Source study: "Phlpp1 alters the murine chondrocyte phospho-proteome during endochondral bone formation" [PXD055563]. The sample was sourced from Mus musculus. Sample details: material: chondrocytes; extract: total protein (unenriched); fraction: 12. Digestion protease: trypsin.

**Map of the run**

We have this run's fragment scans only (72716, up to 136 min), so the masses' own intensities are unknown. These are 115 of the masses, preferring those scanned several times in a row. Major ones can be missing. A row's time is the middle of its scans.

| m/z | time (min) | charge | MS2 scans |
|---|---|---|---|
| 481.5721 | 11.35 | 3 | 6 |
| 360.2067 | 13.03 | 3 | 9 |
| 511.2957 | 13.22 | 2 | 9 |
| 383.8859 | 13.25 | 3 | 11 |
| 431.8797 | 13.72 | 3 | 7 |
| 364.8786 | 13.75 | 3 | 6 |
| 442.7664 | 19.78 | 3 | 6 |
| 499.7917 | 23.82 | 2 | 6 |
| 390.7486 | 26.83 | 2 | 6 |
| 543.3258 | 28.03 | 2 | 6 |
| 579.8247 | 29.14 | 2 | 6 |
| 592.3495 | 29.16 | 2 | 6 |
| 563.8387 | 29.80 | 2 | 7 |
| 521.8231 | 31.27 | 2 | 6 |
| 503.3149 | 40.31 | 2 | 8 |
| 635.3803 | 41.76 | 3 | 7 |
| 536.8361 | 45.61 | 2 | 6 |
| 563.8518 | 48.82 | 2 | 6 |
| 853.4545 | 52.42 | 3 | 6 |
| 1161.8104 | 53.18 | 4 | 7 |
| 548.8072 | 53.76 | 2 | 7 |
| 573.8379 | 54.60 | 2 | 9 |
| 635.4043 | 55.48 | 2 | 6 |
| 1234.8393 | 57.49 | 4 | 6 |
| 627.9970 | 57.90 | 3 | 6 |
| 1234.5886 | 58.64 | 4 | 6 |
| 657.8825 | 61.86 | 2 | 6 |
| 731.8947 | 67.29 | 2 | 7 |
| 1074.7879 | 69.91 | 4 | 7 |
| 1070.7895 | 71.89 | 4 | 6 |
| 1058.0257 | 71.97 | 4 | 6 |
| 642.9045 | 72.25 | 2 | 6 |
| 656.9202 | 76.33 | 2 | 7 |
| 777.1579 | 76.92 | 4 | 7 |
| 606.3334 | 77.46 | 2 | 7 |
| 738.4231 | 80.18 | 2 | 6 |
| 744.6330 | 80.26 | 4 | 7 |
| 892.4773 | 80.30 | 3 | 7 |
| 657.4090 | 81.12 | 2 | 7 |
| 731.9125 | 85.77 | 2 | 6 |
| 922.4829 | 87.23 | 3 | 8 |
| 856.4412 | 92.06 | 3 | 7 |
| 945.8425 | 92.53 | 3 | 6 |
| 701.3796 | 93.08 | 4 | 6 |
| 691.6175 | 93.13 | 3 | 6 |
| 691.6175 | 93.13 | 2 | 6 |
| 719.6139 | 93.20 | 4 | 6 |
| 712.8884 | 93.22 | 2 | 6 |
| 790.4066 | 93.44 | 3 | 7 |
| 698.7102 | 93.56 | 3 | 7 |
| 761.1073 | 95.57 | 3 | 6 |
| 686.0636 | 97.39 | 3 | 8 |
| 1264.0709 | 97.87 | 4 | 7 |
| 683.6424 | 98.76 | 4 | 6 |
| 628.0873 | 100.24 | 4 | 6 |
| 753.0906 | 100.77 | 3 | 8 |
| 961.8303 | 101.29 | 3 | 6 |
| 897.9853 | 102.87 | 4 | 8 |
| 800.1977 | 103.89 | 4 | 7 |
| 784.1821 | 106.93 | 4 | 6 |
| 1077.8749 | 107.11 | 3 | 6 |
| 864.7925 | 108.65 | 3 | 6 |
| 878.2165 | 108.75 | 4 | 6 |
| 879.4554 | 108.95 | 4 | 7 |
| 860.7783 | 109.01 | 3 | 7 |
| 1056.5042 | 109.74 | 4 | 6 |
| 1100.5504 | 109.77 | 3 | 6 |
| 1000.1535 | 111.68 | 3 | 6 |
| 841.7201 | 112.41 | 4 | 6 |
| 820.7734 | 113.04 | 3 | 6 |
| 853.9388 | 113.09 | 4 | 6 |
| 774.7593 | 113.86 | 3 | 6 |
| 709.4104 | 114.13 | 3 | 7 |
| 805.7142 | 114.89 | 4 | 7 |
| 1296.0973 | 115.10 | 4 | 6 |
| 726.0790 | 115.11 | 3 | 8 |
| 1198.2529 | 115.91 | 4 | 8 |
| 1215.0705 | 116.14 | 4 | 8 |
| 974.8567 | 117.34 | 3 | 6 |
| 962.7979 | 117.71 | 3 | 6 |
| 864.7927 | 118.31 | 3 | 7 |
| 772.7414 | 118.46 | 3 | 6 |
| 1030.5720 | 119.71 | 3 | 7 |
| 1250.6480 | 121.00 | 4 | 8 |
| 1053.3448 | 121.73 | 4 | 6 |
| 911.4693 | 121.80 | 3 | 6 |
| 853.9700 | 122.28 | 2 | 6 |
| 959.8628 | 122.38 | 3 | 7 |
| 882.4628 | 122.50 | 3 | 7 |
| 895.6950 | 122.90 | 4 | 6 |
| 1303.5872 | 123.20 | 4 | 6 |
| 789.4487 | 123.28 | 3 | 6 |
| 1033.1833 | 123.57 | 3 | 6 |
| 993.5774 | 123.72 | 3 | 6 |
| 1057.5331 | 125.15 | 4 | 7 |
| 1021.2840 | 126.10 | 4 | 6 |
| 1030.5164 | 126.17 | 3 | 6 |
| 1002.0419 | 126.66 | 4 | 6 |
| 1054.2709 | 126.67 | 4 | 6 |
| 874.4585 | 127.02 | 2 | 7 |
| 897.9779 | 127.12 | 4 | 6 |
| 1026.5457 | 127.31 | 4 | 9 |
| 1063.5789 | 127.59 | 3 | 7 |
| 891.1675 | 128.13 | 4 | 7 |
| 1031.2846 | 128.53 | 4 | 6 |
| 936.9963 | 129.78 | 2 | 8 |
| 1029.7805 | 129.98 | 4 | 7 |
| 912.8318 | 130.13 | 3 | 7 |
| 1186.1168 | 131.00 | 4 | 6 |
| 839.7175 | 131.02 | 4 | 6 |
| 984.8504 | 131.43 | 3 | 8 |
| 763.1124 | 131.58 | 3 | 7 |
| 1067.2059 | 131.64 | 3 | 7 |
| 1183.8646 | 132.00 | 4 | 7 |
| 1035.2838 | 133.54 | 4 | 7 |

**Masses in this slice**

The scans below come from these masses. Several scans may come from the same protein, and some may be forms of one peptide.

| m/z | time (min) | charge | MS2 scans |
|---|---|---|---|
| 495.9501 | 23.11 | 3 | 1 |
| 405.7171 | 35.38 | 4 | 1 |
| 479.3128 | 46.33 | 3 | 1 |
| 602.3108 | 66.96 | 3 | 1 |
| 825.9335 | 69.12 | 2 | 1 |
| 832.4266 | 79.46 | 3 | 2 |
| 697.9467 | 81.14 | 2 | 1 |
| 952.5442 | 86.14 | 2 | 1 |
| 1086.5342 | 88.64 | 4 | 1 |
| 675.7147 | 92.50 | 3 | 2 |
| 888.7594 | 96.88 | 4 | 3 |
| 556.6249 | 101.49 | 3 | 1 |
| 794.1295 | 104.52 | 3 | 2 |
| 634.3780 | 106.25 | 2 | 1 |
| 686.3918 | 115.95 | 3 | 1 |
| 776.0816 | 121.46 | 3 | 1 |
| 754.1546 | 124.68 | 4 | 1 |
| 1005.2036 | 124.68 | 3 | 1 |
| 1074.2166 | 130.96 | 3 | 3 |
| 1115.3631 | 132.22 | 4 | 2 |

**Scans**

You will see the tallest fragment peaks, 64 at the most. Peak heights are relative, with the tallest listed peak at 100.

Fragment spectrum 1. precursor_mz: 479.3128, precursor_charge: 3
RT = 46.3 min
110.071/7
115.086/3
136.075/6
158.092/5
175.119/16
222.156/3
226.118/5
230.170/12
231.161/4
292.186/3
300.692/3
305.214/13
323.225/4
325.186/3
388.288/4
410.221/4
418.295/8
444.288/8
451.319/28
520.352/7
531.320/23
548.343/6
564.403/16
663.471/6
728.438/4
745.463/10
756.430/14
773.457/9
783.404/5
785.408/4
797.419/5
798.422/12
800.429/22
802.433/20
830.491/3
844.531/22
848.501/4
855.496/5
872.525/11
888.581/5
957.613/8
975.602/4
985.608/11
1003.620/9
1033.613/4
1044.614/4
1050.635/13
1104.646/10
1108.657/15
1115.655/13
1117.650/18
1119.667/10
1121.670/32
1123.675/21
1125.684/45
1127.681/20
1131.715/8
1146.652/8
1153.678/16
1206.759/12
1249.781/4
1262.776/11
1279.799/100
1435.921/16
Peaks accounted for:
m/z 451.319: y1
m/z 564.403: y2
m/z 663.471: y3
m/z 888.581: y5
m/z 231.161: b1++
m/z 548.343: b2
m/z 773.457: b4
m/z 872.525: b5
m/z 985.608: b6
m/z 531.320: b2-NH3
m/z 756.430: b4-NH3
m/z 855.496: b5-NH3
m/z 520.352: a2
m/z 745.463: a4
m/z 844.531: a5
m/z 957.613: a6
m/z 1435.921: precursor
m/z 325.186: int(PQV)
m/z 305.214: cleaved tag
Candidates, best first:
#1 (tmtpro)-RSPQVLK(tmtpro) - 0.99

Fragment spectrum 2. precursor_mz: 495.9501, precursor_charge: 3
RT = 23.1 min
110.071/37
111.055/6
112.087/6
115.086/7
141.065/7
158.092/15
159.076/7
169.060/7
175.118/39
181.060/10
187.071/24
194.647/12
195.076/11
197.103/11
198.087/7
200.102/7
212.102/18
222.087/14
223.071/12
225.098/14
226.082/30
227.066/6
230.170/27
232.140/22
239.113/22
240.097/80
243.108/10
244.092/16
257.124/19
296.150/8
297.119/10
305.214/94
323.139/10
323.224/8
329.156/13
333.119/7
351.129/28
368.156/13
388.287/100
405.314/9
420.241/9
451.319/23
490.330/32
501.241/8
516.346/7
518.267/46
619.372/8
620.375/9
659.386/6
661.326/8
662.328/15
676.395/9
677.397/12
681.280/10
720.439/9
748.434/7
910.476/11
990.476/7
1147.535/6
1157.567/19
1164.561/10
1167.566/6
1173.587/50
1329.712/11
Peaks accounted for: none made
Candidates, best first: unidentified

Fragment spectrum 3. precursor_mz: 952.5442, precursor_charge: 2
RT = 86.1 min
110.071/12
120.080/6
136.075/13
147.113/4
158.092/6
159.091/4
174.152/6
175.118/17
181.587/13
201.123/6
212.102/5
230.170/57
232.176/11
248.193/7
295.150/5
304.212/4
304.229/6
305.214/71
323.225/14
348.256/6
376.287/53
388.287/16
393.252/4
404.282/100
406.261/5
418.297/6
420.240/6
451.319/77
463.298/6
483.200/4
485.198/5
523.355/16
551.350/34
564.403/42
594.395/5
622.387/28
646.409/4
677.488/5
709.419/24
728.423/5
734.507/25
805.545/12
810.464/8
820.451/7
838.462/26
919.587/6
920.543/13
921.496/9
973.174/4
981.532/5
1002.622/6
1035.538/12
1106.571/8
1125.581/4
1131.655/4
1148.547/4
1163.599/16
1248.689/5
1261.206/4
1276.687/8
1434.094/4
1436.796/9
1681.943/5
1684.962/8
Peaks accounted for:
m/z 451.319: y1
m/z 564.403: y2
m/z 677.488: y3
m/z 734.507: y4
m/z 805.545: y5
m/z 919.587: y6
m/z 404.282: b1
m/z 551.350: b2
m/z 622.387: b3
m/z 709.419: b4
m/z 838.462: b5
m/z 1002.622: y7-CH4SO
m/z 1436.796: y11-CH4SO
m/z 820.451: b5-H2O
m/z 921.496: b6-CH4SO
m/z 1035.538: b7-CH4SO
m/z 1106.571: b8-CH4SO
m/z 1163.599: b9-CH4SO
m/z 1276.687: b10-CH4SO
m/z 376.287: a1
m/z 523.355: a2
m/z 594.395: a3
m/z 810.464: a5
m/z 920.543: precursor-CH4SO++
m/z 120.080: imm F
m/z 305.214: cleaved tag
Candidates, best first:
#1 (tmtpro)-VFASEM(ox)NAGIIK(tmtpro) - 0.99

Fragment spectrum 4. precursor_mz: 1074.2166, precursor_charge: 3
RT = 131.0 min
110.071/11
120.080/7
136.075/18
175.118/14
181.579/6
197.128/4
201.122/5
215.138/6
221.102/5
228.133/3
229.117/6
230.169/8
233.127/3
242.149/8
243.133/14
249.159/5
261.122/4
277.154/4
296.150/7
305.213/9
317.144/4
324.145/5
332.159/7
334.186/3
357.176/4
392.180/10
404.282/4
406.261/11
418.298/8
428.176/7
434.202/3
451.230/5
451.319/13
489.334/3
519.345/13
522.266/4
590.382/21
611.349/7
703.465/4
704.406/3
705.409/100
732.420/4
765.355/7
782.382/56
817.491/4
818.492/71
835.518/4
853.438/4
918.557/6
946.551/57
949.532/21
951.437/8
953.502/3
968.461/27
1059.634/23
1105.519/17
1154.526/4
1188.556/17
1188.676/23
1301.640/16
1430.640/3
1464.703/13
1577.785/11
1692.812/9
Peaks accounted for:
m/z 175.118: y1
m/z 451.230: y3
m/z 522.266: y4
m/z 782.382: y6
m/z 968.461: y7
m/z 1105.519: y8
m/z 406.261: b1
m/z 519.345: b2
m/z 590.382: b3
m/z 705.409: b4
m/z 818.492: b5
m/z 946.551: b6
m/z 1059.634: b7
m/z 1188.676: b8
m/z 434.202: y3-NH3
m/z 765.355: y6-NH3
m/z 951.437: y7-NH3
m/z 1188.556: y9-CH4SO
m/z 1301.640: y10-CH4SO
m/z 1464.703: y11-CH4SO
m/z 1577.785: y12-CH4SO
m/z 1692.812: y13-CH4SO
m/z 918.557: a6
m/z 201.122: int(DL-CO)
m/z 215.138: int(LE-CO)
m/z 229.117: int(DL)
m/z 233.127: int(PY-CO)
m/z 242.149: int(LQ)
m/z 243.133: int(LE)
m/z 249.159: int(YL-CO)
m/z 261.122: int(PY)
m/z 277.154: int(YL)
m/z 296.150: int(HW-CO)
m/z 324.145: int(HW)
m/z 332.159: int(PYA)
m/z 357.176: int(DLQ)
m/z 392.180: int(YLD)
m/z 110.071: imm H
m/z 120.080: imm F
m/z 136.075: imm Y
m/z 305.213: cleaved tag
Candidates, best first:
#1 (tmtpro)-TLADLQLEYLDLYLM(ox)HWPYAFER - 0.99

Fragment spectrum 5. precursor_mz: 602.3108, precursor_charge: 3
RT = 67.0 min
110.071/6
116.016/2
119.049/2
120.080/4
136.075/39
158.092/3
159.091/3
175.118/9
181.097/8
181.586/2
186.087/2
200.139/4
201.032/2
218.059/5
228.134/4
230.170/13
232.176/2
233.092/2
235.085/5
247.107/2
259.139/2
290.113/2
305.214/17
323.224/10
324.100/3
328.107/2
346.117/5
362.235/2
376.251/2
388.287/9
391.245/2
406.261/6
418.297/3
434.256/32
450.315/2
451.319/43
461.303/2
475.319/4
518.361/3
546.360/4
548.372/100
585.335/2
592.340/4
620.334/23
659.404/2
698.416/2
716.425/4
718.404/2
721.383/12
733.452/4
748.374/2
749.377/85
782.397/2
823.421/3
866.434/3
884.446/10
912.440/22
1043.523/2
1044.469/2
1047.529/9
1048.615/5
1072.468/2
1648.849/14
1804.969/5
Peaks accounted for:
m/z 451.319: y1
m/z 548.372: y2
m/z 733.452: y4
m/z 434.256: b1
m/z 620.334: b2
m/z 749.377: b3
m/z 912.440: b4
m/z 1072.468: b5
m/z 659.404: y3-NH3
m/z 716.425: y4-NH3
m/z 406.261: a1
m/z 592.340: a2
m/z 721.383: a3
m/z 884.446: a4
m/z 1044.469: a5
m/z 158.092: int(GQ-CO)
m/z 186.087: int(GQ)
m/z 218.059: int(C(cam)G)
m/z 324.100: int(YC(cam))
m/z 346.117: int(C(cam)GQ)
m/z 136.075: imm Y
m/z 159.091: imm W
m/z 305.214: cleaved tag
Candidates, best first:
#1 (tmtpro)-EWEYC(cam)GQPK(tmtpro) - 0.99

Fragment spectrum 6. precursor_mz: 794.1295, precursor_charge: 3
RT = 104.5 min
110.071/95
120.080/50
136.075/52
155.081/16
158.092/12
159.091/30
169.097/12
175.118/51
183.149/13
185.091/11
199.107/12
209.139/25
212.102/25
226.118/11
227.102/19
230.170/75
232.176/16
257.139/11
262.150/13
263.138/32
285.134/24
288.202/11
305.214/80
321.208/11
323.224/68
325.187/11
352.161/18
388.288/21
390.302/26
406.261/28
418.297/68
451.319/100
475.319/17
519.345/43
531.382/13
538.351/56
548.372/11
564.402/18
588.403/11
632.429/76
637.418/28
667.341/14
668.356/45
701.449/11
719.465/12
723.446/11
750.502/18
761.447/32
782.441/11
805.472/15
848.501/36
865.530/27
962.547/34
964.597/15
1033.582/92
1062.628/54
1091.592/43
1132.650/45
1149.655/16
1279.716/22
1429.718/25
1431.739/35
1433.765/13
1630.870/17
Peaks accounted for:
m/z 451.319: y1
m/z 538.351: y2
m/z 637.418: y3
m/z 750.502: y4
m/z 865.530: y5
m/z 964.597: y6
m/z 406.261: b1
m/z 519.345: b2
m/z 632.429: b3
m/z 719.465: b4
m/z 848.501: b5
m/z 962.547: b6
m/z 1033.582: b7
m/z 1132.650: b8
m/z 1279.716: b9
m/z 1630.870: b12
m/z 701.449: b4-H2O
m/z 257.139: int(FH-CO)
m/z 285.134: int(FH)
m/z 352.161: int(HVD)
m/z 110.071: imm H
m/z 120.080: imm F
m/z 305.214: cleaved tag
Candidates, best first:
#1 (tmtpro)-TLISENAVFHVDLVSK(tmtpro) - 0.99

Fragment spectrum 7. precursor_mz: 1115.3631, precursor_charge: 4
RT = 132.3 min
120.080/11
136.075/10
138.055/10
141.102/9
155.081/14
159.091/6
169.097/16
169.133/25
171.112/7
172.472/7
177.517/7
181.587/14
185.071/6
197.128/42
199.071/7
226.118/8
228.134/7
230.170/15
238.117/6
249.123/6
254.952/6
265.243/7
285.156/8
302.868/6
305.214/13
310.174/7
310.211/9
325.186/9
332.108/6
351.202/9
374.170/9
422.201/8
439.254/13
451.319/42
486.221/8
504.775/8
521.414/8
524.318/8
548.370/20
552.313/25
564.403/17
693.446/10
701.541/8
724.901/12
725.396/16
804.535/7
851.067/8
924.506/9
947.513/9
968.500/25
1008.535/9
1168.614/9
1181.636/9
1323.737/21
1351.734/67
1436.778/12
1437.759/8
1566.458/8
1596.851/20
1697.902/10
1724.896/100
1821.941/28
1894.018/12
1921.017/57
Peaks accounted for:
m/z 451.319: y1
m/z 564.403: y2
m/z 693.446: y3
m/z 968.500: y5
m/z 1168.614: y7
m/z 1008.535: b6
m/z 504.775: b6++
m/z 1351.734: b9
m/z 724.901: b10++
m/z 1724.896: b12
m/z 1821.941: b13
m/z 1921.017: b14
m/z 1323.737: a9
m/z 141.102: int(PA-CO)
m/z 155.081: int(PG)
m/z 169.097: int(PA)
m/z 169.133: int(PV-CO)
m/z 171.112: int(GI)
m/z 197.128: int(PV)
m/z 228.134: int(NL)
m/z 285.156: int(IGN)
m/z 310.211: int(VLP)
m/z 325.186: int(NLP)
m/z 374.170: int(PFE)
m/z 439.254: int(PVLE)
m/z 552.313: int(PGIGNL)
m/z 120.080: imm F
m/z 305.214: cleaved tag
m/z 725.396: b10++ isotope
Candidates, best first:
#1 (tmtpro)-FGIRDDMVLPFEPVPVLEIPGIGNLPAVTVC(cam)DELK(tmtpro) - 0.90

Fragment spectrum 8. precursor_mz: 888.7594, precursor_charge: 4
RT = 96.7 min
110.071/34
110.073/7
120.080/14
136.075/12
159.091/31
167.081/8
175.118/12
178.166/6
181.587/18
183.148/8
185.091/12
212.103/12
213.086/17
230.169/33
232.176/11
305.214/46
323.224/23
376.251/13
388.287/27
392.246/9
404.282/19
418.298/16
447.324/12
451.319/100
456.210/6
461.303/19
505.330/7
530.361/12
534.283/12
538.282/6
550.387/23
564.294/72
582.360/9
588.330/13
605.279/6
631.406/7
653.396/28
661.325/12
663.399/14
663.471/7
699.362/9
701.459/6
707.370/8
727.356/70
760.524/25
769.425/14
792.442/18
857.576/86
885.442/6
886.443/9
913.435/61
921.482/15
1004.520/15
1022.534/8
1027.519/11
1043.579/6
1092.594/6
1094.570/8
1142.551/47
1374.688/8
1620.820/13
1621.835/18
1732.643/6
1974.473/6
Peaks accounted for:
m/z 451.319: y1
m/z 550.387: y2
m/z 663.471: y3
m/z 760.524: y4
m/z 857.576: y5
m/z 418.298: b1
m/z 505.330: b2
m/z 663.399: b4
m/z 792.442: b5
m/z 921.482: b6
m/z 1022.534: b7
m/z 1004.520: b7-H2O
m/z 631.406: int(TPK(tmtpro))
m/z 120.080: imm F
m/z 305.214: cleaved tag
Candidates, best first:
#1 (tmtpro)-LSSAEETAFQTPK(tmtpro)PSQTPSVPPLVK(tmtpro) - 0.90

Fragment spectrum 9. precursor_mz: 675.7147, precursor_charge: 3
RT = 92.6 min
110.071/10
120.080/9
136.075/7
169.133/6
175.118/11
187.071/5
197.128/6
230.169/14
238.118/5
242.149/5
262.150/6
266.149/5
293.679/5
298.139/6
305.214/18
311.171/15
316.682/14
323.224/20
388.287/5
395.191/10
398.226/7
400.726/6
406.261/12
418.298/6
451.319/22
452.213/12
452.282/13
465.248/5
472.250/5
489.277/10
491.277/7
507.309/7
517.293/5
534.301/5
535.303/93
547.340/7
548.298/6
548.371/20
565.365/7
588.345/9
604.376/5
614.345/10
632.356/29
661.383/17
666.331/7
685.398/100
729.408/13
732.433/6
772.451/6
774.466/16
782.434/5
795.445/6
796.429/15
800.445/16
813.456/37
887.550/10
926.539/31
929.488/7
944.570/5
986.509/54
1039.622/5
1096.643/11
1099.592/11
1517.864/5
Peaks accounted for:
m/z 175.118: y1
m/z 262.150: y2
m/z 489.277: y4
m/z 588.345: y5
m/z 685.398: y6
m/z 813.456: y7
m/z 926.539: y8
m/z 1039.622: y9
m/z 1096.643: y10
m/z 406.261: b1
m/z 535.303: b2
m/z 632.356: b3
m/z 729.408: b4
m/z 800.445: b5
m/z 929.488: b6
m/z 986.509: b7
m/z 1099.592: b8
m/z 472.250: y4-NH3
m/z 795.445: y7-H2O
m/z 796.429: y7-NH3
m/z 398.226: y7-H2O++
m/z 517.293: b2-H2O
m/z 614.345: b3-H2O
m/z 782.434: b5-H2O
m/z 507.309: a2
m/z 772.451: a5
m/z 169.133: int(PV-CO)
m/z 187.071: int(EG)
m/z 197.128: int(PV)
m/z 242.149: int(LQ)
m/z 266.149: int(PPA)
m/z 298.139: int(PAE)
m/z 311.171: int(PVN)
m/z 395.191: int(EPPA)
m/z 452.213: int(PPAEG)
m/z 305.214: cleaved tag
Candidates, best first:
#1 (tmtpro)-TEPPAEGLLQPVNLSR - 0.99
Apparently also in the isolation window: (tmtpro)-DQLLLGPTYATPK(tmtpro), 3+, precursor 675.73. Ions: y1 451.319, b2 548.298, y2 548.371, b3 661.383, b4 774.466, b5 887.550, b6 944.570

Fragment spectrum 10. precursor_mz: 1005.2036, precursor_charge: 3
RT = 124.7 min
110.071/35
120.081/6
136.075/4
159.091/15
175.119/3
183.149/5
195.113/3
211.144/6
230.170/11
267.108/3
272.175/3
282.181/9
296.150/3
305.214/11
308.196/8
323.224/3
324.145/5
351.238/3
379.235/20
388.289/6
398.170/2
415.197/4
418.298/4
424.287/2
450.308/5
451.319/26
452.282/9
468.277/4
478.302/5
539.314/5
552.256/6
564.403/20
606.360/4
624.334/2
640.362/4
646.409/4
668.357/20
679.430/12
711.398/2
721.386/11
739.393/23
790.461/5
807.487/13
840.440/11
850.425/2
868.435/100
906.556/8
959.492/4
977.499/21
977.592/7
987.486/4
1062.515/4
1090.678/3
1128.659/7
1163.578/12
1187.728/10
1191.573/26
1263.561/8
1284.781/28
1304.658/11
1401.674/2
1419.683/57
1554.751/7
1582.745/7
Peaks accounted for:
m/z 451.319: y1
m/z 564.403: y2
m/z 679.430: y3
m/z 807.487: y4
m/z 906.556: y5
m/z 977.592: y6
m/z 1090.678: y7
m/z 1187.728: y8
m/z 1284.781: y9
m/z 452.282: b1
m/z 539.314: b2
m/z 668.357: b3
m/z 739.393: b4
m/z 868.435: b5
m/z 1191.573: b7
m/z 1304.658: b8
m/z 1419.683: b9
m/z 1582.745: b10
m/z 790.461: y4-NH3
m/z 721.386: b4-H2O
m/z 850.425: b5-H2O
m/z 987.486: b6-H2O
m/z 1401.674: b9-H2O
m/z 424.287: a1
m/z 640.362: a3
m/z 711.398: a4
m/z 840.440: a5
m/z 1163.578: a7
m/z 1554.751: a10
m/z 183.149: int(PL-CO)
m/z 195.113: int(PP)
m/z 211.144: int(PL)
m/z 267.108: int(EH)
m/z 282.181: int(PLA)
m/z 296.150: int(HW-CO)
m/z 308.196: int(PPL)
m/z 324.145: int(HW)
m/z 379.235: int(PPLA)
m/z 415.197: int(WLD)
m/z 478.302: int(PPLAV)
m/z 552.256: int(HWLD)
m/z 606.360: int(PPLAVQ)
m/z 624.334: int(PLAVQD)
m/z 110.071: imm H
m/z 120.081: imm F
m/z 136.075: imm Y
m/z 159.091: imm W
m/z 305.214: cleaved tag
Candidates, best first:
#1 (tmtpro)-FSEAEHWLDYFPPLAVQDLK(tmtpro) - 0.99

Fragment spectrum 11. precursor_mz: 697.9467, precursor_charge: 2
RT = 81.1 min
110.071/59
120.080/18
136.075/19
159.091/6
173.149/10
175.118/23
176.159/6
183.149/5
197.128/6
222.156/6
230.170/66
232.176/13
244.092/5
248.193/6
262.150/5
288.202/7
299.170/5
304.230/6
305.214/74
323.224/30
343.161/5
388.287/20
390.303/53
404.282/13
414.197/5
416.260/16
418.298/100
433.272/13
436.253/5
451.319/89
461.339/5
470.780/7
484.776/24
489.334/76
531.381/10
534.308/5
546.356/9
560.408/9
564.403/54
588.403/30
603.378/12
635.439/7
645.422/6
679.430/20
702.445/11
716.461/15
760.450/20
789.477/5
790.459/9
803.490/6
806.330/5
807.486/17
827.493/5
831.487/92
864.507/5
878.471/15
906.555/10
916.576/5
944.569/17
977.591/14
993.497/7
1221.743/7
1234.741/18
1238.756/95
Relative to scan 10, this peptide measures about 1618.71 Da lighter. Recurring here: scan 10's y1, y2, y3, y4, y5 and y6.
Peaks accounted for:
m/z 451.319: y1
m/z 564.403: y2
m/z 679.430: y3
m/z 807.486: y4
m/z 906.555: y5
m/z 977.591: y6
m/z 418.298: b1
m/z 489.334: b2
m/z 588.403: b3
m/z 716.461: b4
m/z 831.487: b5
m/z 944.569: b6
m/z 789.477: y4-H2O
m/z 790.459: y4-NH3
m/z 390.303: a1
m/z 461.339: a2
m/z 560.408: a3
m/z 803.490: a5
m/z 916.576: a6
m/z 244.092: int(QD)
m/z 299.170: int(AVQ)
m/z 343.161: int(VQD)
m/z 414.197: int(AVQD)
m/z 305.214: cleaved tag
Candidates, best first:
#1 (tmtpro)-LAVQDLK(tmtpro) - 0.98

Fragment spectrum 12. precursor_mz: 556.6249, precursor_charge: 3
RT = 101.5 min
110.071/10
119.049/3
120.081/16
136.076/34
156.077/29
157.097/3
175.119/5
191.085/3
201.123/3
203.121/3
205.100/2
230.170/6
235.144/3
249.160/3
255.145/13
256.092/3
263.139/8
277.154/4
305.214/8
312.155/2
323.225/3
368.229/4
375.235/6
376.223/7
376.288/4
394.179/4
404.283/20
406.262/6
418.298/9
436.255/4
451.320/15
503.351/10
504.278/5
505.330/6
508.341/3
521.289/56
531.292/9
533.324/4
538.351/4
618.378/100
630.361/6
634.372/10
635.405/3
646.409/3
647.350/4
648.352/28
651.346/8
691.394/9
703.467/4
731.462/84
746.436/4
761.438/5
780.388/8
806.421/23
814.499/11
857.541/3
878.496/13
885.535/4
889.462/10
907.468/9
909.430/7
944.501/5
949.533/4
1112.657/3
Peaks accounted for:
m/z 156.077: y1
m/z 255.145: y2
m/z 368.229: y3
m/z 531.292: y4
m/z 630.361: y5
m/z 406.262: b1
m/z 521.289: b2
m/z 634.372: b3
m/z 691.394: b4
m/z 806.421: b5
m/z 907.468: b6
m/z 889.462: b6-H2O
m/z 376.223: int(VYL)
m/z 394.179: int(MVY)
m/z 110.071: imm H
m/z 136.076: imm Y
m/z 305.214: cleaved tag
Candidates, best first:
#1 (tmtpro)-TDIGDTMVYLVH - 0.99

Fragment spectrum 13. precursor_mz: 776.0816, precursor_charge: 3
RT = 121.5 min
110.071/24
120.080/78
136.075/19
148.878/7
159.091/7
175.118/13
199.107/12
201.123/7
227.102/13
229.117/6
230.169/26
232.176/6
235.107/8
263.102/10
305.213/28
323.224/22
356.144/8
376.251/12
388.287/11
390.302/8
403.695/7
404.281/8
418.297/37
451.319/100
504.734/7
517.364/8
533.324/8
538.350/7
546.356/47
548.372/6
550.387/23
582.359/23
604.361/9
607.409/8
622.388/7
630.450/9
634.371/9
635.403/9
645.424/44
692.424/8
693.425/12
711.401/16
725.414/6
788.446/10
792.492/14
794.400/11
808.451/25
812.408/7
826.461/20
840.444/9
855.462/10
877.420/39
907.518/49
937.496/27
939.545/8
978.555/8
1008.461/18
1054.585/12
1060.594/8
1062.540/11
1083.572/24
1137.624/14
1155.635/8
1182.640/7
Peaks accounted for:
m/z 451.319: y1
m/z 582.359: y2
m/z 711.401: y3
m/z 840.444: y4
m/z 937.496: y5
m/z 418.297: b1
m/z 546.356: b2
m/z 645.424: b3
m/z 792.492: b4
m/z 907.518: b5
m/z 1054.585: b6
m/z 1155.635: b7
m/z 1137.624: b7-H2O
m/z 390.302: a1
m/z 199.107: int(PE-CO)
m/z 227.102: int(PE)
m/z 235.107: int(FS)
m/z 263.102: int(FD)
m/z 356.144: int(PEE)
m/z 120.080: imm F
m/z 305.213: cleaved tag
Candidates, best first:
#1 (tmtpro)-IQVFDFTFSPEEMK(tmtpro) - 0.99

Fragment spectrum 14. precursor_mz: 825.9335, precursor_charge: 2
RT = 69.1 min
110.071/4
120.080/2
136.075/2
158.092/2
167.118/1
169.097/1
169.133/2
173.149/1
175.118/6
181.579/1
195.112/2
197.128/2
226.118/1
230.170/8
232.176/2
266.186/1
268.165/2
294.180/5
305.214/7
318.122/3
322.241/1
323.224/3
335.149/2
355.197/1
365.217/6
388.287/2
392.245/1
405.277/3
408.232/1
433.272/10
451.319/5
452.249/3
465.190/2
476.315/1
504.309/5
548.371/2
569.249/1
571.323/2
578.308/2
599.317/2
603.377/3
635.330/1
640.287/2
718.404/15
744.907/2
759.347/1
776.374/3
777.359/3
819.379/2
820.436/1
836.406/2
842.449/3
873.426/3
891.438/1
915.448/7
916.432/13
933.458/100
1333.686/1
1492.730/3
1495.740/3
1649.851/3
Peaks accounted for:
m/z 175.118: y1
m/z 335.149: y2
m/z 569.249: y4
m/z 640.287: y5
m/z 836.406: y7
m/z 933.458: y8
m/z 433.272: b1
m/z 504.309: b2
m/z 603.377: b3
m/z 718.404: b4
m/z 158.092: y1-NH3
m/z 318.122: y2-NH3
m/z 465.190: y3-NH3
m/z 819.379: y7-NH3
m/z 915.448: y8-H2O
m/z 916.432: y8-NH3
m/z 405.277: a1
m/z 476.315: a2
m/z 167.118: int(PP-CO)
m/z 169.133: int(PV-CO)
m/z 195.112: int(PP)
m/z 197.128: int(PV)
m/z 268.165: int(PVA)
m/z 294.180: int(PPV)
m/z 355.197: int(PVAS)
m/z 365.217: int(PPVA)
m/z 452.249: int(PPVAS)
m/z 599.317: int(PPVASF)
m/z 120.080: imm F
m/z 305.214: cleaved tag
Candidates, best first:
#1 (tmtpro)-QAVDPPVASFC(cam)R - 0.99

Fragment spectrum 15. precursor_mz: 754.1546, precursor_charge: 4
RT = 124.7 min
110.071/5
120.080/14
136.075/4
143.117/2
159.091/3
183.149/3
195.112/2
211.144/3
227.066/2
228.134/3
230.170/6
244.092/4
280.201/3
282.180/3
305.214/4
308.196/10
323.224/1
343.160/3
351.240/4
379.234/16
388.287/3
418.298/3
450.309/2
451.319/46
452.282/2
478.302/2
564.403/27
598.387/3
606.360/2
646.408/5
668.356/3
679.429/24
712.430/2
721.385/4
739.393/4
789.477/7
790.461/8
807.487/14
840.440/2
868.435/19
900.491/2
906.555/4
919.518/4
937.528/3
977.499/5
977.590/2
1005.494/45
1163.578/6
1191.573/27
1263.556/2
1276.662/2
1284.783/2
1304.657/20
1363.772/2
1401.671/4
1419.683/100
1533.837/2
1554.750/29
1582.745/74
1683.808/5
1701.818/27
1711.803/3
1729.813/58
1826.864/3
The same neutral mass as scan 10, in a different charge state and at about the same time. Shared peaks include that scan's b10, y1, y2, y3, y4, y5, y6 and y9.
Peaks accounted for:
m/z 451.319: y1
m/z 564.403: y2
m/z 679.429: y3
m/z 807.487: y4
m/z 906.555: y5
m/z 977.590: y6
m/z 1284.783: y9
m/z 452.282: b1
m/z 668.356: b3
m/z 739.393: b4
m/z 868.435: b5
m/z 1005.494: b6
m/z 1191.573: b7
m/z 1304.657: b8
m/z 1419.683: b9
m/z 1582.745: b10
m/z 1729.813: b11
m/z 1826.864: b12
m/z 789.477: y4-H2O
m/z 790.461: y4-NH3
m/z 721.385: b4-H2O
m/z 1401.671: b9-H2O
m/z 1711.803: b11-H2O
m/z 840.440: a5
m/z 977.499: a6
m/z 1163.578: a7
m/z 1276.662: a8
m/z 1554.750: a10
m/z 1701.818: a11
m/z 183.149: int(PL-CO)
m/z 195.112: int(PP)
m/z 211.144: int(PL)
m/z 228.134: int(VQ)
m/z 244.092: int(QD)
m/z 282.180: int(PLA)
m/z 308.196: int(PPL)
m/z 343.160: int(VQD)
m/z 379.234: int(PPLA)
m/z 478.302: int(PPLAV)
m/z 606.360: int(PPLAVQ)
m/z 110.071: imm H
m/z 120.080: imm F
m/z 136.075: imm Y
m/z 159.091: imm W
m/z 305.214: cleaved tag
Candidates, best first:
#1 (tmtpro)-FSEAEHWLDYFPPLAVQDLK(tmtpro) - 0.99

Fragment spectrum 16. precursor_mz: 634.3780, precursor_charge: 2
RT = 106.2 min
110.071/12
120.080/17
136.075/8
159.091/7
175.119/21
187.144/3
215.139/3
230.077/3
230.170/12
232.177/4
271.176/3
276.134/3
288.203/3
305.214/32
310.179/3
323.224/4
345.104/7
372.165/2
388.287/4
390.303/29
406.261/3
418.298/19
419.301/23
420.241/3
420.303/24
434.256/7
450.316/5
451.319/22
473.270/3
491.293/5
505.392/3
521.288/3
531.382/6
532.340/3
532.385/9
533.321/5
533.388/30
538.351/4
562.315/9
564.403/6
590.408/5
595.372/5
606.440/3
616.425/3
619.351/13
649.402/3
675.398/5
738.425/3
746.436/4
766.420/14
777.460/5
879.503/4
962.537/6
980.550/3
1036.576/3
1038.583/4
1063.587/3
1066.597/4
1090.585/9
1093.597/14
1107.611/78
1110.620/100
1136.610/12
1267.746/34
Peaks accounted for:
m/z 175.119: y1
m/z 288.203: y2
m/z 649.402: y5
m/z 777.460: y6
m/z 491.293: b1
m/z 619.351: b2
m/z 766.420: b3
m/z 879.503: b4
m/z 980.550: b5
m/z 271.176: y2-NH3
m/z 962.537: b5-H2O
m/z 738.425: a3
m/z 1267.746: precursor
m/z 120.080: imm F
m/z 159.091: imm W
m/z 305.214: cleaved tag
Candidates, best first:
#1 (tmtpro)-WQFLTLR - 0.90

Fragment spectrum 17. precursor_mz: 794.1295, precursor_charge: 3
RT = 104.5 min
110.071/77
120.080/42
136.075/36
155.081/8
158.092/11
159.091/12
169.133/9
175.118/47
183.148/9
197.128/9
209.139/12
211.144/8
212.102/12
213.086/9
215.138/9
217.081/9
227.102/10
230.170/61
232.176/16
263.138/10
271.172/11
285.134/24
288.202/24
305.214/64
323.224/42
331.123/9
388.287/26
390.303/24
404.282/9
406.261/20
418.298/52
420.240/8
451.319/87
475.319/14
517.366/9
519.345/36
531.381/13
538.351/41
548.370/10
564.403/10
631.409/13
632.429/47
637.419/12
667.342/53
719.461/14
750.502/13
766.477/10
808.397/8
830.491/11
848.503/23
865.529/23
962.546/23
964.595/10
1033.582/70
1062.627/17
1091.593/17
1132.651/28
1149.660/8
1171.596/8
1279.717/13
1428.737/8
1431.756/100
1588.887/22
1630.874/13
Same precursor as scan 6 and at about the same time. Recurring here: scan 6's b9, b12, y1, y2, y3, y4, y5 and y6.
Peaks accounted for:
m/z 451.319: y1
m/z 538.351: y2
m/z 637.419: y3
m/z 750.502: y4
m/z 865.529: y5
m/z 964.595: y6
m/z 406.261: b1
m/z 519.345: b2
m/z 632.429: b3
m/z 719.461: b4
m/z 848.503: b5
m/z 962.546: b6
m/z 1033.582: b7
m/z 1132.651: b8
m/z 1279.717: b9
m/z 1630.874: b12
m/z 830.491: b5-H2O
m/z 331.123: int(SEN)
m/z 110.071: imm H
m/z 120.080: imm F
m/z 305.214: cleaved tag
Candidates, best first:
#1 (tmtpro)-TLISENAVFHVDLVSK(tmtpro) - 0.99

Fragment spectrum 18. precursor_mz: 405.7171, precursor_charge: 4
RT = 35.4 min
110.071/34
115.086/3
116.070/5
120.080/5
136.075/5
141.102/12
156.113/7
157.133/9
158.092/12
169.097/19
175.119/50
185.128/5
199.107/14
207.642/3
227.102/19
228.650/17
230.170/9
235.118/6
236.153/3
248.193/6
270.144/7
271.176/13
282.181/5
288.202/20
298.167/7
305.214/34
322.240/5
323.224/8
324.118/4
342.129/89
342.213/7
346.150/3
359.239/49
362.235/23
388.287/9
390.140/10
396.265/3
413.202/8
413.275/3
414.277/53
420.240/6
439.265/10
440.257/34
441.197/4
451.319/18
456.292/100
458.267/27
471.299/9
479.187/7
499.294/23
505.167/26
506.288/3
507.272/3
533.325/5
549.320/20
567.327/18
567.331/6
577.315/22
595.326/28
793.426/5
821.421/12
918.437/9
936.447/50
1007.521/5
Peaks accounted for:
m/z 175.119: y1
m/z 288.202: y2
m/z 359.239: y3
m/z 456.292: y4
m/z 228.650: y4++
m/z 458.267: b1
m/z 595.326: b2
m/z 298.167: b2++
m/z 821.421: b4
m/z 936.447: b5
m/z 158.092: y1-NH3
m/z 271.176: y2-NH3
m/z 342.213: y3-NH3
m/z 439.265: y4-NH3
m/z 567.327: y5-H2O
m/z 1007.521: y9-H2O
m/z 577.315: b2-H2O
m/z 918.437: b5-H2O
m/z 567.331: a2
m/z 793.426: a4
m/z 141.102: int(PA-CO)
m/z 157.133: int(AL-CO)
m/z 169.097: int(PA)
m/z 185.128: int(AL)
m/z 199.107: int(PE-CO)
m/z 227.102: int(PE)
m/z 235.118: int(HP)
m/z 282.181: int(PAL)
m/z 324.118: int(PED-H2O)
m/z 342.129: int(PED)
m/z 441.197: int(PEDV)
m/z 479.187: int(HPED)
m/z 110.071: imm H
m/z 305.214: cleaved tag
Candidates, best first:
#1 (tmtpro)-H(ox)HPEDVEPALR - 0.75

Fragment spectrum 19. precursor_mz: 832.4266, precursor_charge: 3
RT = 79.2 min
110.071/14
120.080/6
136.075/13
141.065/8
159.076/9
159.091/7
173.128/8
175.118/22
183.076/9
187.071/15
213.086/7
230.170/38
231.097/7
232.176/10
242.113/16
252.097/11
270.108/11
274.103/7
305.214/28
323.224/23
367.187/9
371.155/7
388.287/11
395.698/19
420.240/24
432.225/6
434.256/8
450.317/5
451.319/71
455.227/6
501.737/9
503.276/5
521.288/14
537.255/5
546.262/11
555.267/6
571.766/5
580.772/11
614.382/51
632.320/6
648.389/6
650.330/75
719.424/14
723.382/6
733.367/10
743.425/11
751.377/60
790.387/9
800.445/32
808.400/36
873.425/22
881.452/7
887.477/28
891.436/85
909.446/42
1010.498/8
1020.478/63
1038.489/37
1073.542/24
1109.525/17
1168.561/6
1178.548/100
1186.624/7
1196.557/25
Peaks accounted for:
m/z 451.319: y1
m/z 614.382: y2
m/z 743.425: y3
m/z 800.445: y4
m/z 887.477: y5
m/z 1073.542: y7
m/z 1186.624: y8
m/z 420.240: b1
m/z 521.288: b2
m/z 650.330: b3
m/z 751.377: b4
m/z 808.400: b5
m/z 909.446: b6
m/z 1038.489: b7
m/z 1109.525: b8
m/z 1196.557: b9
m/z 503.276: b2-H2O
m/z 632.320: b3-H2O
m/z 733.367: b4-H2O
m/z 790.387: b5-H2O
m/z 891.436: b6-H2O
m/z 1020.478: b7-H2O
m/z 1178.548: b9-H2O
m/z 723.382: a4
m/z 881.452: a6
m/z 1010.498: a7
m/z 1168.561: a9
m/z 141.065: int(TG-H2O)
m/z 159.076: int(TG)
m/z 187.071: int(GE)
m/z 213.086: int(TE-H2O)
m/z 231.097: int(TE)
m/z 274.103: int(GES)
m/z 136.075: imm Y
m/z 305.214: cleaved tag
Candidates, best first:
#1 (tmtpro)-DTETGTEASILGESGEYK(tmtpro) - 0.99

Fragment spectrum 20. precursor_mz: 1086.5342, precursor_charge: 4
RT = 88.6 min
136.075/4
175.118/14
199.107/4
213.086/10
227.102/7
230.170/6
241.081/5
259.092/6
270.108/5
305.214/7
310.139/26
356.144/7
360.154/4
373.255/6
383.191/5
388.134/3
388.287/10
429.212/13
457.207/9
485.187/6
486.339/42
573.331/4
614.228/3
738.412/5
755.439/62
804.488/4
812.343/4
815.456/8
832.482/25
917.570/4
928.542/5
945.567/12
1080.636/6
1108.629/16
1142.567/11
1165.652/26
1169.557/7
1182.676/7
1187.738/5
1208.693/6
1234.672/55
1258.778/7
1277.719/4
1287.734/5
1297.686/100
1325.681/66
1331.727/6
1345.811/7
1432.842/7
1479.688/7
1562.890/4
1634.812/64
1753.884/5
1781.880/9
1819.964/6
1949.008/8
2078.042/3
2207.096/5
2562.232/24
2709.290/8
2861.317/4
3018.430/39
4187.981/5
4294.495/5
Peaks accounted for:
m/z 175.118: y1
m/z 373.255: y3
m/z 486.339: y4
m/z 755.439: y7
m/z 1187.738: y8
m/z 1258.778: y9
m/z 1345.811: y10
m/z 1432.842: y11
m/z 1819.964: y14
m/z 1949.008: y15
m/z 2078.042: y16
m/z 2207.096: y17
m/z 2562.232: y20
m/z 2709.290: y21
m/z 3018.430: y24
m/z 832.482: b4
m/z 945.567: b5
m/z 1108.629: b6
m/z 1165.652: b7
m/z 1325.681: b8
m/z 1634.812: b11
m/z 1781.880: b12
m/z 738.412: y7-NH3
m/z 573.331: b2-NH3
m/z 815.456: b4-NH3
m/z 928.542: b5-NH3
m/z 804.488: a4
m/z 917.570: a5
m/z 1080.636: a6
m/z 1297.686: a8
m/z 1753.884: a12
m/z 199.107: int(PE-CO)
m/z 213.086: int(PD)
m/z 227.102: int(PE)
m/z 241.081: int(EE-H2O)
m/z 259.092: int(EE)
m/z 270.108: int(PGD)
m/z 310.139: int(PPD)
m/z 356.144: int(PEE)
m/z 360.154: int(PDF)
m/z 383.191: int(PGDI)
m/z 388.134: int(EEE)
m/z 457.207: int(PPDF)
m/z 485.187: int(PEEE)
m/z 614.228: int(PEEEE)
m/z 136.075: imm Y
m/z 305.214: cleaved tag
Candidates, best first:
#1 (tmtpro)-REIELYGC(cam)PPDFPEEEEEEEESSAK(tmtpro)PGDIVVR - 0.99

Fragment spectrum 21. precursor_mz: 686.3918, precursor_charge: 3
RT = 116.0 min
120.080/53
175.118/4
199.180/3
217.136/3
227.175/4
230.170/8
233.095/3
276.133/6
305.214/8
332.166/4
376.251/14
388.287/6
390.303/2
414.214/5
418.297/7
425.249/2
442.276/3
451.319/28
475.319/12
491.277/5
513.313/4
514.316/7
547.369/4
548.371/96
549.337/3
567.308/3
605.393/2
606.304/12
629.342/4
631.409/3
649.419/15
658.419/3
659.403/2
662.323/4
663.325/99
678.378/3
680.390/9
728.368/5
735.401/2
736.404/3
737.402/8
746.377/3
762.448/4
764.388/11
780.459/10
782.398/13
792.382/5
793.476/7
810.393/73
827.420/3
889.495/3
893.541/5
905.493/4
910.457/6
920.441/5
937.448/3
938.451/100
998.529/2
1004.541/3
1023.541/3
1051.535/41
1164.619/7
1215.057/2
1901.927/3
Peaks accounted for:
m/z 451.319: y1
m/z 548.371: y2
m/z 649.419: y3
m/z 780.459: y4
m/z 893.541: y5
m/z 376.251: b1
m/z 491.277: b2
m/z 606.304: b3
m/z 663.325: b4
m/z 810.393: b5
m/z 938.451: b6
m/z 1051.535: b7
m/z 1164.619: b8
m/z 631.409: y3-H2O
m/z 762.448: y4-H2O
m/z 792.382: b5-H2O
m/z 920.441: b6-H2O
m/z 782.398: a5
m/z 910.457: a6
m/z 1023.541: a7
m/z 680.390: precursor-H2O+++
m/z 199.180: int(LL-CO)
m/z 227.175: int(LL)
m/z 233.095: int(MT)
m/z 276.133: int(FQ)
m/z 120.080: imm F
m/z 305.214: cleaved tag
Candidates, best first:
#1 (tmtpro)-ADDGFQLLLMTPK(tmtpro) - 0.99

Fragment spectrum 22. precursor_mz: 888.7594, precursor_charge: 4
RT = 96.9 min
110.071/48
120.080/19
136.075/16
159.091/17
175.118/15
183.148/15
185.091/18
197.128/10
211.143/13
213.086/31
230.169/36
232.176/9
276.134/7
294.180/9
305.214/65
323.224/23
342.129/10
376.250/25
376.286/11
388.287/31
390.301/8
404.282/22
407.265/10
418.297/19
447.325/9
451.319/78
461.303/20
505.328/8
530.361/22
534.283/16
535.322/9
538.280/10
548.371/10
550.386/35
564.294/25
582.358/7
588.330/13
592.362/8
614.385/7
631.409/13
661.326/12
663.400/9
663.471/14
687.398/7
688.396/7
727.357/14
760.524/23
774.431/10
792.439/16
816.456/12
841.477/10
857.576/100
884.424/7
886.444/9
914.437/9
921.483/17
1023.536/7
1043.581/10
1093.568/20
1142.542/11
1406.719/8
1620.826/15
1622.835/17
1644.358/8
Same precursor as scan 8 and at about the same time. Recurring here: scan 8's b4, b5, b6, y1, y2, y3, y4 and y5.
Peaks accounted for:
m/z 451.319: y1
m/z 550.386: y2
m/z 663.471: y3
m/z 760.524: y4
m/z 857.576: y5
m/z 418.297: b1
m/z 505.328: b2
m/z 592.362: b3
m/z 663.400: b4
m/z 792.439: b5
m/z 921.483: b6
m/z 1093.568: b8
m/z 774.431: b5-H2O
m/z 390.301: a1
m/z 294.180: int(VPP)
m/z 407.265: int(VPPL)
m/z 631.409: int(TPK(tmtpro))
m/z 120.080: imm F
m/z 305.214: cleaved tag
Candidates, best first:
#1 (tmtpro)-LSSAEETAFQTPK(tmtpro)PSQTPSVPPLVK(tmtpro) - 0.99

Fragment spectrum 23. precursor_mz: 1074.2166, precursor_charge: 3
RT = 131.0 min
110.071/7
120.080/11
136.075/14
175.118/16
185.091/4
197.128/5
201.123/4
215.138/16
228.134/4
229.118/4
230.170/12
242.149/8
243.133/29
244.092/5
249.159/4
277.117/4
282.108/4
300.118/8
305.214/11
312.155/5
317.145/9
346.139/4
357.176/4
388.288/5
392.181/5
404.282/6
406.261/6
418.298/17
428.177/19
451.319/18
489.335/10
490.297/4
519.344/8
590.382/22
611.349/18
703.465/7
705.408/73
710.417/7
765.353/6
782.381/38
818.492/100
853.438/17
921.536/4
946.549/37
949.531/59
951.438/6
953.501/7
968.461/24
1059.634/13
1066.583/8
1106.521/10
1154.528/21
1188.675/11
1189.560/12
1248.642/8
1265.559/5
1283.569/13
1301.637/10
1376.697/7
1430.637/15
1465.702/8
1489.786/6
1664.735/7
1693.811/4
The same precursor as scan 4 and at about the same time. Shared peaks include that scan's b4, b5, b6, b7, b8, y1, y6 and y7.
Peaks accounted for:
m/z 175.118: y1
m/z 782.381: y6
m/z 968.461: y7
m/z 406.261: b1
m/z 519.344: b2
m/z 590.382: b3
m/z 705.408: b4
m/z 818.492: b5
m/z 946.549: b6
m/z 1059.634: b7
m/z 1188.675: b8
m/z 765.353: y6-NH3
m/z 951.438: y7-NH3
m/z 1301.637: y10-CH4SO
m/z 1376.697: b20-H2O++
m/z 201.123: int(DL-CO)
m/z 215.138: int(LE-CO)
m/z 229.118: int(DL)
m/z 242.149: int(LQ)
m/z 243.133: int(LE)
m/z 277.117: int(FE)
m/z 357.176: int(DLQ)
m/z 392.181: int(YLD)
m/z 110.071: imm H
m/z 120.080: imm F
m/z 136.075: imm Y
m/z 305.214: cleaved tag
Candidates, best first:
#1 (tmtpro)-TLADLQLEYLDLYLM(ox)HWPYAFER - 0.99
Apparently also in the isolation window: (tmtpro)-IATLDMPSDQIAANLQAVINEVC(cam)K(tmtpro), 3+, precursor 1074.92. Ions: y1 451.319, b2 489.335, y2 611.349, b4 703.465, y3 710.417, b6 949.531, y5 953.501, y6 1066.583, b9 1248.642, b11 1489.786

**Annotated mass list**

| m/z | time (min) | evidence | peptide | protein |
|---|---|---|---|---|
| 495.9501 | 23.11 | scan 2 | unassigned | - |
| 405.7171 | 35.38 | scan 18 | (tmtpro)-H(ox)HPEDVEPALR (uncertain) | Akr1a1, if the peptide is right |
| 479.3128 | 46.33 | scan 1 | (tmtpro)-RSPQVLK(tmtpro) | Ptrh2 |
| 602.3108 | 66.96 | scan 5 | (tmtpro)-EWEYC(cam)GQPK(tmtpro) | Ptrh2 |
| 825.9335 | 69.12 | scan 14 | (tmtpro)-QAVDPPVASFC(cam)R | Nol6 |
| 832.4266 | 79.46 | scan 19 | (tmtpro)-DTETGTEASILGESGEYK(tmtpro) | Ptrh2 |
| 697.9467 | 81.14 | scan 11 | (tmtpro)-LAVQDLK(tmtpro) | Lars1 (or a close relative) |
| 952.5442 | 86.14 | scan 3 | (tmtpro)-VFASEM(ox)NAGIIK(tmtpro) | Lars1 |
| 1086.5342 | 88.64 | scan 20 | (tmtpro)-REIELYGC(cam)PPDFPEEEEEEEESSAK(tmtpro)PGDIVVR | Lars1 |
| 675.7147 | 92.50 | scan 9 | (tmtpro)-TEPPAEGLLQPVNLSR | Nol6 |
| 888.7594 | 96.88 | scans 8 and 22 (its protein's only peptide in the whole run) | (tmtpro)-LSSAEETAFQTPK(tmtpro)PSQTPSVPPLVK(tmtpro) | Ndc1 (rests on one peptide) |
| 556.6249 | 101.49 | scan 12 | (tmtpro)-TDIGDTMVYLVH | Lars1 |
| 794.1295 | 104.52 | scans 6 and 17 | (tmtpro)-TLISENAVFHVDLVSK(tmtpro) | Lars1 |
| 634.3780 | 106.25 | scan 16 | (tmtpro)-WQFLTLR | Lars1 |
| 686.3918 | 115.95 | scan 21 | (tmtpro)-ADDGFQLLLMTPK(tmtpro) | Nol6 |
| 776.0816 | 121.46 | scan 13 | (tmtpro)-IQVFDFTFSPEEMK(tmtpro) | Akr1a1 |
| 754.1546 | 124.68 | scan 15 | (tmtpro)-FSEAEHWLDYFPPLAVQDLK(tmtpro) | Lars1 |
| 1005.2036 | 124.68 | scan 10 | (tmtpro)-FSEAEHWLDYFPPLAVQDLK(tmtpro) | Lars1 |
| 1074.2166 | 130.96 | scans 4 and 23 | (tmtpro)-TLADLQLEYLDLYLM(ox)HWPYAFER | Akr1a1 |
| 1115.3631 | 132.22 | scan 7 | (tmtpro)-FGIRDDMVLPFEPVPVLEIPGIGNLPAVTVC(cam)DELK(tmtpro) | Lars1 |

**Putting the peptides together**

- Scans 1, 5 and 19: 3 peptides of Peptidyl-tRNA hydrolase 2, mitochondrial (Ptrh2, Q8R2Y8). These scans cover residues 51-68 and 102-117 of its 181 residues.
- Scans 3, 6, 7, 10, 11, 12, 15, 16, 17 and 20: 8 peptides of Leucine--tRNA ligase, cytoplasmic (Lars1, Q8BMJ2). These scans cover residues 108-139, 176-195, 222-228, 418-452, 798-809, 1141-1156 and 1167-1178 of its 1178 residues. 1 of the peptides could also come from a close relative.
- Scans 4, 13 and 23: 2 peptides of Aldo-keto reductase family 1 member A1 (Akr1a1, Q9JII6). These scans cover residues 98-120 and 274-287 of its 325 residues. Scan 18 may belong here too.
- Scans 9, 14 and 21: 3 peptides of Nucleolar protein 6 (Nol6, Q8R5K4). These scans cover residues 51-66, 458-470 and 1030-1041 of its 1152 residues.